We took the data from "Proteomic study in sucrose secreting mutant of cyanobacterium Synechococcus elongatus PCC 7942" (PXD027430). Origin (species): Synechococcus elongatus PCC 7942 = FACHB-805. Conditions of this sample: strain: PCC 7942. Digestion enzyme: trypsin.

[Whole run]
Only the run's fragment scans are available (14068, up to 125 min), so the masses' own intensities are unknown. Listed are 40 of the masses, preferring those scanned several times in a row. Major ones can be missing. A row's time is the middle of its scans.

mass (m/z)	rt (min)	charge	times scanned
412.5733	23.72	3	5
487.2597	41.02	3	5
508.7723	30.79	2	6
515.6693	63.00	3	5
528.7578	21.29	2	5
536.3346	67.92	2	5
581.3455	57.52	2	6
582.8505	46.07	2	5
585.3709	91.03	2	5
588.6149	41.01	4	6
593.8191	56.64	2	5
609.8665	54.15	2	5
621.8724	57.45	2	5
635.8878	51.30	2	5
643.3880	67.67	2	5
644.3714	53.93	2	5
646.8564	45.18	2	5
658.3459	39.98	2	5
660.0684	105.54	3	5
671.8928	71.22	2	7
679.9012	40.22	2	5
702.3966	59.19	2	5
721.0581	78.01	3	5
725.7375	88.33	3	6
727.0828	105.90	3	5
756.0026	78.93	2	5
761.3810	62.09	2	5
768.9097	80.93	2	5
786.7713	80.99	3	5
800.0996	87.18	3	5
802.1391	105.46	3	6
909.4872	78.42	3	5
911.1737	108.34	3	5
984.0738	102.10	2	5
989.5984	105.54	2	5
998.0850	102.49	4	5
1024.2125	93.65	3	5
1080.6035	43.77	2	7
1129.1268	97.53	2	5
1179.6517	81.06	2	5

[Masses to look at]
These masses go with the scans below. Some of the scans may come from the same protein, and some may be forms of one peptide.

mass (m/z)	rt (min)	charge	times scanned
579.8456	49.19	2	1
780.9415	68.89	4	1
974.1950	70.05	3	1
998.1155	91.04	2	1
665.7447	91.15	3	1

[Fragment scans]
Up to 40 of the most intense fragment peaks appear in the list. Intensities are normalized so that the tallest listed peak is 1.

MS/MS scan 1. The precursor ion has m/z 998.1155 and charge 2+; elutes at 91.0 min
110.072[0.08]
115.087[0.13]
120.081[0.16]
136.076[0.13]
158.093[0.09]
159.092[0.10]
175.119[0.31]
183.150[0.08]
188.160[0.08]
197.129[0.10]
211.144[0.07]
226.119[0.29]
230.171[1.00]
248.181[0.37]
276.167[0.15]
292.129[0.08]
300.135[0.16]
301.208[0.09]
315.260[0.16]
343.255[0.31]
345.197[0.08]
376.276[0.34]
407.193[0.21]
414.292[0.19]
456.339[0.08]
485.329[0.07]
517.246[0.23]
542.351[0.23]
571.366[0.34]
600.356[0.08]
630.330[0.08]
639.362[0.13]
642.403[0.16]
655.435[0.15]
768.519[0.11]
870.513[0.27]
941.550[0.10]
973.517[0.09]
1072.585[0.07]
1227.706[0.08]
What each peak is: y1 +R 175.119, y2 +T 276.167, y12 1227.706, b1 +[TMT6plex]-L 343.255, b2 +A 414.292, b3 +Q 542.351, b4 +L 655.435, b5 +L 768.519, y1-NH3 158.093, a1 315.260, whole tag 230.171
Candidate peptides:
- [TMT6plex]-LAQLLAAQSIPVLATTR (confidence 90%)
From: NAD-dependent epimerase/dehydratase domain-containing protein (Synpcc7942_0222, Q31RR5)

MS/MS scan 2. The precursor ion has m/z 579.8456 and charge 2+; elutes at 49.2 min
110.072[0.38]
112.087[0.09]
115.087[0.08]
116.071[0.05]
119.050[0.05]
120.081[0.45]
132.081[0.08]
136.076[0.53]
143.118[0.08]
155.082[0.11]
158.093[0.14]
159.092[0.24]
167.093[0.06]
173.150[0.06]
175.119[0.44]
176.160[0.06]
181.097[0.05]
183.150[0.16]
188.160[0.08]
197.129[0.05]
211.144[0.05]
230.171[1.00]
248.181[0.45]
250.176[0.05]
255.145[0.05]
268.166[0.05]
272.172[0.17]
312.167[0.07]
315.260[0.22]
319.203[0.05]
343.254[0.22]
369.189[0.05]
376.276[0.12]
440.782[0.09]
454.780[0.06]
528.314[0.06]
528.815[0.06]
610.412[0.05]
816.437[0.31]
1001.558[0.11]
What each peak is: y1 +R 175.119, y8 816.437, b1 +[TMT6plex]-L 343.254, b4 +PGI 610.412, y1-NH3 158.093, y3-NH3 312.167, y4-NH3 369.189, a1 315.260, int PGI 268.166, imm R-NH3 112.087, imm Y 136.076, whole tag 230.171
Candidate peptides:
- [TMT6plex]-LPGIYGPGR (confidence 85%)
From: NAD-dependent epimerase/dehydratase domain-containing protein (Synpcc7942_0222, Q31RR5)

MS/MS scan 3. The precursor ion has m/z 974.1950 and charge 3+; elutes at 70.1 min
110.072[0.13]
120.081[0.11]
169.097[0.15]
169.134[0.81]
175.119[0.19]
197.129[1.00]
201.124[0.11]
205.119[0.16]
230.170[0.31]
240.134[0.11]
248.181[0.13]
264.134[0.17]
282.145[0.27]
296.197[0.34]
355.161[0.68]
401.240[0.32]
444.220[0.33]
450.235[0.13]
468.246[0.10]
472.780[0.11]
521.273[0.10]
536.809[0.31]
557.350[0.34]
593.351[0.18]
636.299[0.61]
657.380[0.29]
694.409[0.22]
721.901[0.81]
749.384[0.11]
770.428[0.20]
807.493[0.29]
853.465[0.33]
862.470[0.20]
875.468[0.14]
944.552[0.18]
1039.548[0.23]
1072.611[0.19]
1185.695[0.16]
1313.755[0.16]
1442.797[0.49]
What each peak is: y2 +VS 205.119, y4 +PV 401.240, b3 +[TMT6plex]-VID 557.350, b4 +H 694.409, b5 +L 807.493, b6 +H 944.552, b6^2 472.780, b7 +Q 1072.611, b7^2 536.809, b8 +I 1185.695, b8^2 593.351, b9 +Q 1313.755, b9^2 657.380, b10 +E 1442.797, b10^2 721.901, b11^2 +P 770.428, b13^2 +PS 862.470, b17^2 1039.548, b13-H2O^2 853.465, int PA 169.097, int PV-CO 169.134, int PV 197.129, int VT 201.124, int PAA 240.134, int PPS-H2O 264.134, int PPS 282.145, int PVV 296.197, int QEP 355.161, int PPSPA 450.235, int IQEP 468.246, int PPSPAA 521.273, imm H 110.072, whole tag 230.170
Candidate peptides:
- [TMT6plex]-VIDHLHQIQEPPSPAADLVTEPVVS (confidence 99%)
From: Phosphate acyltransferase (plsX, Q31N85)

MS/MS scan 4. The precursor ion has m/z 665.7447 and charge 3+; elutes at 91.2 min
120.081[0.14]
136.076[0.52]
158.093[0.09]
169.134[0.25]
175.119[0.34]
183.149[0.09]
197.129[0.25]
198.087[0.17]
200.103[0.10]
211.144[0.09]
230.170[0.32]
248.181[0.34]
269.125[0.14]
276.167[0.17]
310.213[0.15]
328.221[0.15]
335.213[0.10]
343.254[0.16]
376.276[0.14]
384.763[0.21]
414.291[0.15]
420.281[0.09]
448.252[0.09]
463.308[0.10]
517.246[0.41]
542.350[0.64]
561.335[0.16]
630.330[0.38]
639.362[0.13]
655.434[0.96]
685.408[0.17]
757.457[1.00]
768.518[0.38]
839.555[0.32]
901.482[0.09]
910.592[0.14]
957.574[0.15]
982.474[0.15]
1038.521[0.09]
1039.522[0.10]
Same neutral mass as scan 1, at another charge and at about the same time. Recurring here: that scan's b1, b2, b3, b4, b5, y1 and y2.
What each peak is: y1 +R 175.119, y2 +T 276.167, y4 +AT 448.252, y5 +L 561.335, y7 +PV 757.457, y9 +SI 957.574, b1 +[TMT6plex]-L 343.254, b2 +A 414.291, b3 +Q 542.350, b4 +L 655.434, b5 +L 768.518, b6 +A 839.555, b7 +A 910.592, y1-NH3 158.093, int PV-CO 169.134, int IP-CO 183.149, int PV 197.129, int AQ 200.103, int IP 211.144, int IPV 310.213, whole tag 230.170
Candidate peptides:
- [TMT6plex]-LAQLLAAQSIPVLATTR (confidence 99%)
From: NAD-dependent epimerase/dehydratase domain-containing protein (Synpcc7942_0222, Q31RR5)

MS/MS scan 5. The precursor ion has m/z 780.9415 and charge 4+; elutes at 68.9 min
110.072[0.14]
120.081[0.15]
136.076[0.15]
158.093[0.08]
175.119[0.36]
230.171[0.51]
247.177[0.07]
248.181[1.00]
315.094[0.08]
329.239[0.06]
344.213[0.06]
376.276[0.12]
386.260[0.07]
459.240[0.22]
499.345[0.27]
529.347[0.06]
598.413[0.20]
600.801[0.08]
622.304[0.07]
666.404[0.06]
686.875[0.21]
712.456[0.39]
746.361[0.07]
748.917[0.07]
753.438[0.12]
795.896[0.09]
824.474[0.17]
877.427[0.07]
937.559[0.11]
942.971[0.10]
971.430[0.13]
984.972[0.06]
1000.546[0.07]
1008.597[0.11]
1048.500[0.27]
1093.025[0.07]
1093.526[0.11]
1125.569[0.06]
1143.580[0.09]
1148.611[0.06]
What each peak is: y1 +R 175.119, y4 +QLL 529.347, y5 +H 666.404, y6 +S 753.438, y7 +A 824.474, y8 +L 937.559, y9 +A 1008.597, y19^2 1148.611, b1 +[TMT6plex]-V 329.239, b2 +G 386.260, b3 +L 499.345, b4 +V 598.413, b5 +N 712.456, b15^2 1000.546, y1-NH3 158.093, imm H 110.072, whole tag 230.171
Candidate peptides:
- [TMT6plex]-VGLVNIGEEDSK[TMT6plex]GNELALASHQLLR (confidence 99%)
From: Phosphate acyltransferase (plsX, Q31N85)

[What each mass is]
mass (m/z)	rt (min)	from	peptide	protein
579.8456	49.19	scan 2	[TMT6plex]-LPGIYGPGR	NAD-dependent epimerase/dehydratase domain-containing protein (Q31RR5)
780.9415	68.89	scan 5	[TMT6plex]-VGLVNIGEEDSK[TMT6plex]GNELALASHQLLR	plsX
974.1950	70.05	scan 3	[TMT6plex]-VIDHLHQIQEPPSPAADLVTEPVVS	plsX
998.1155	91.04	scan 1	[TMT6plex]-LAQLLAAQSIPVLATTR	NAD-dependent epimerase/dehydratase domain-containing protein (Q31RR5)
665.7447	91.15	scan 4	[TMT6plex]-LAQLLAAQSIPVLATTR	NAD-dependent epimerase/dehydratase domain-containing protein (Q31RR5)

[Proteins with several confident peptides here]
- Scans 1, 2 and 4: 2 peptides of NAD-dependent epimerase/dehydratase domain-containing protein (Synpcc7942_0222, Q31RR5). These scans cover residues 15-31 and 147-155 of its 288 residues.
- Scans 3 and 5: 2 peptides of Phosphate acyltransferase (plsX, Q31N85). These scans cover residues 177-201 and 322-346 of its 346 residues.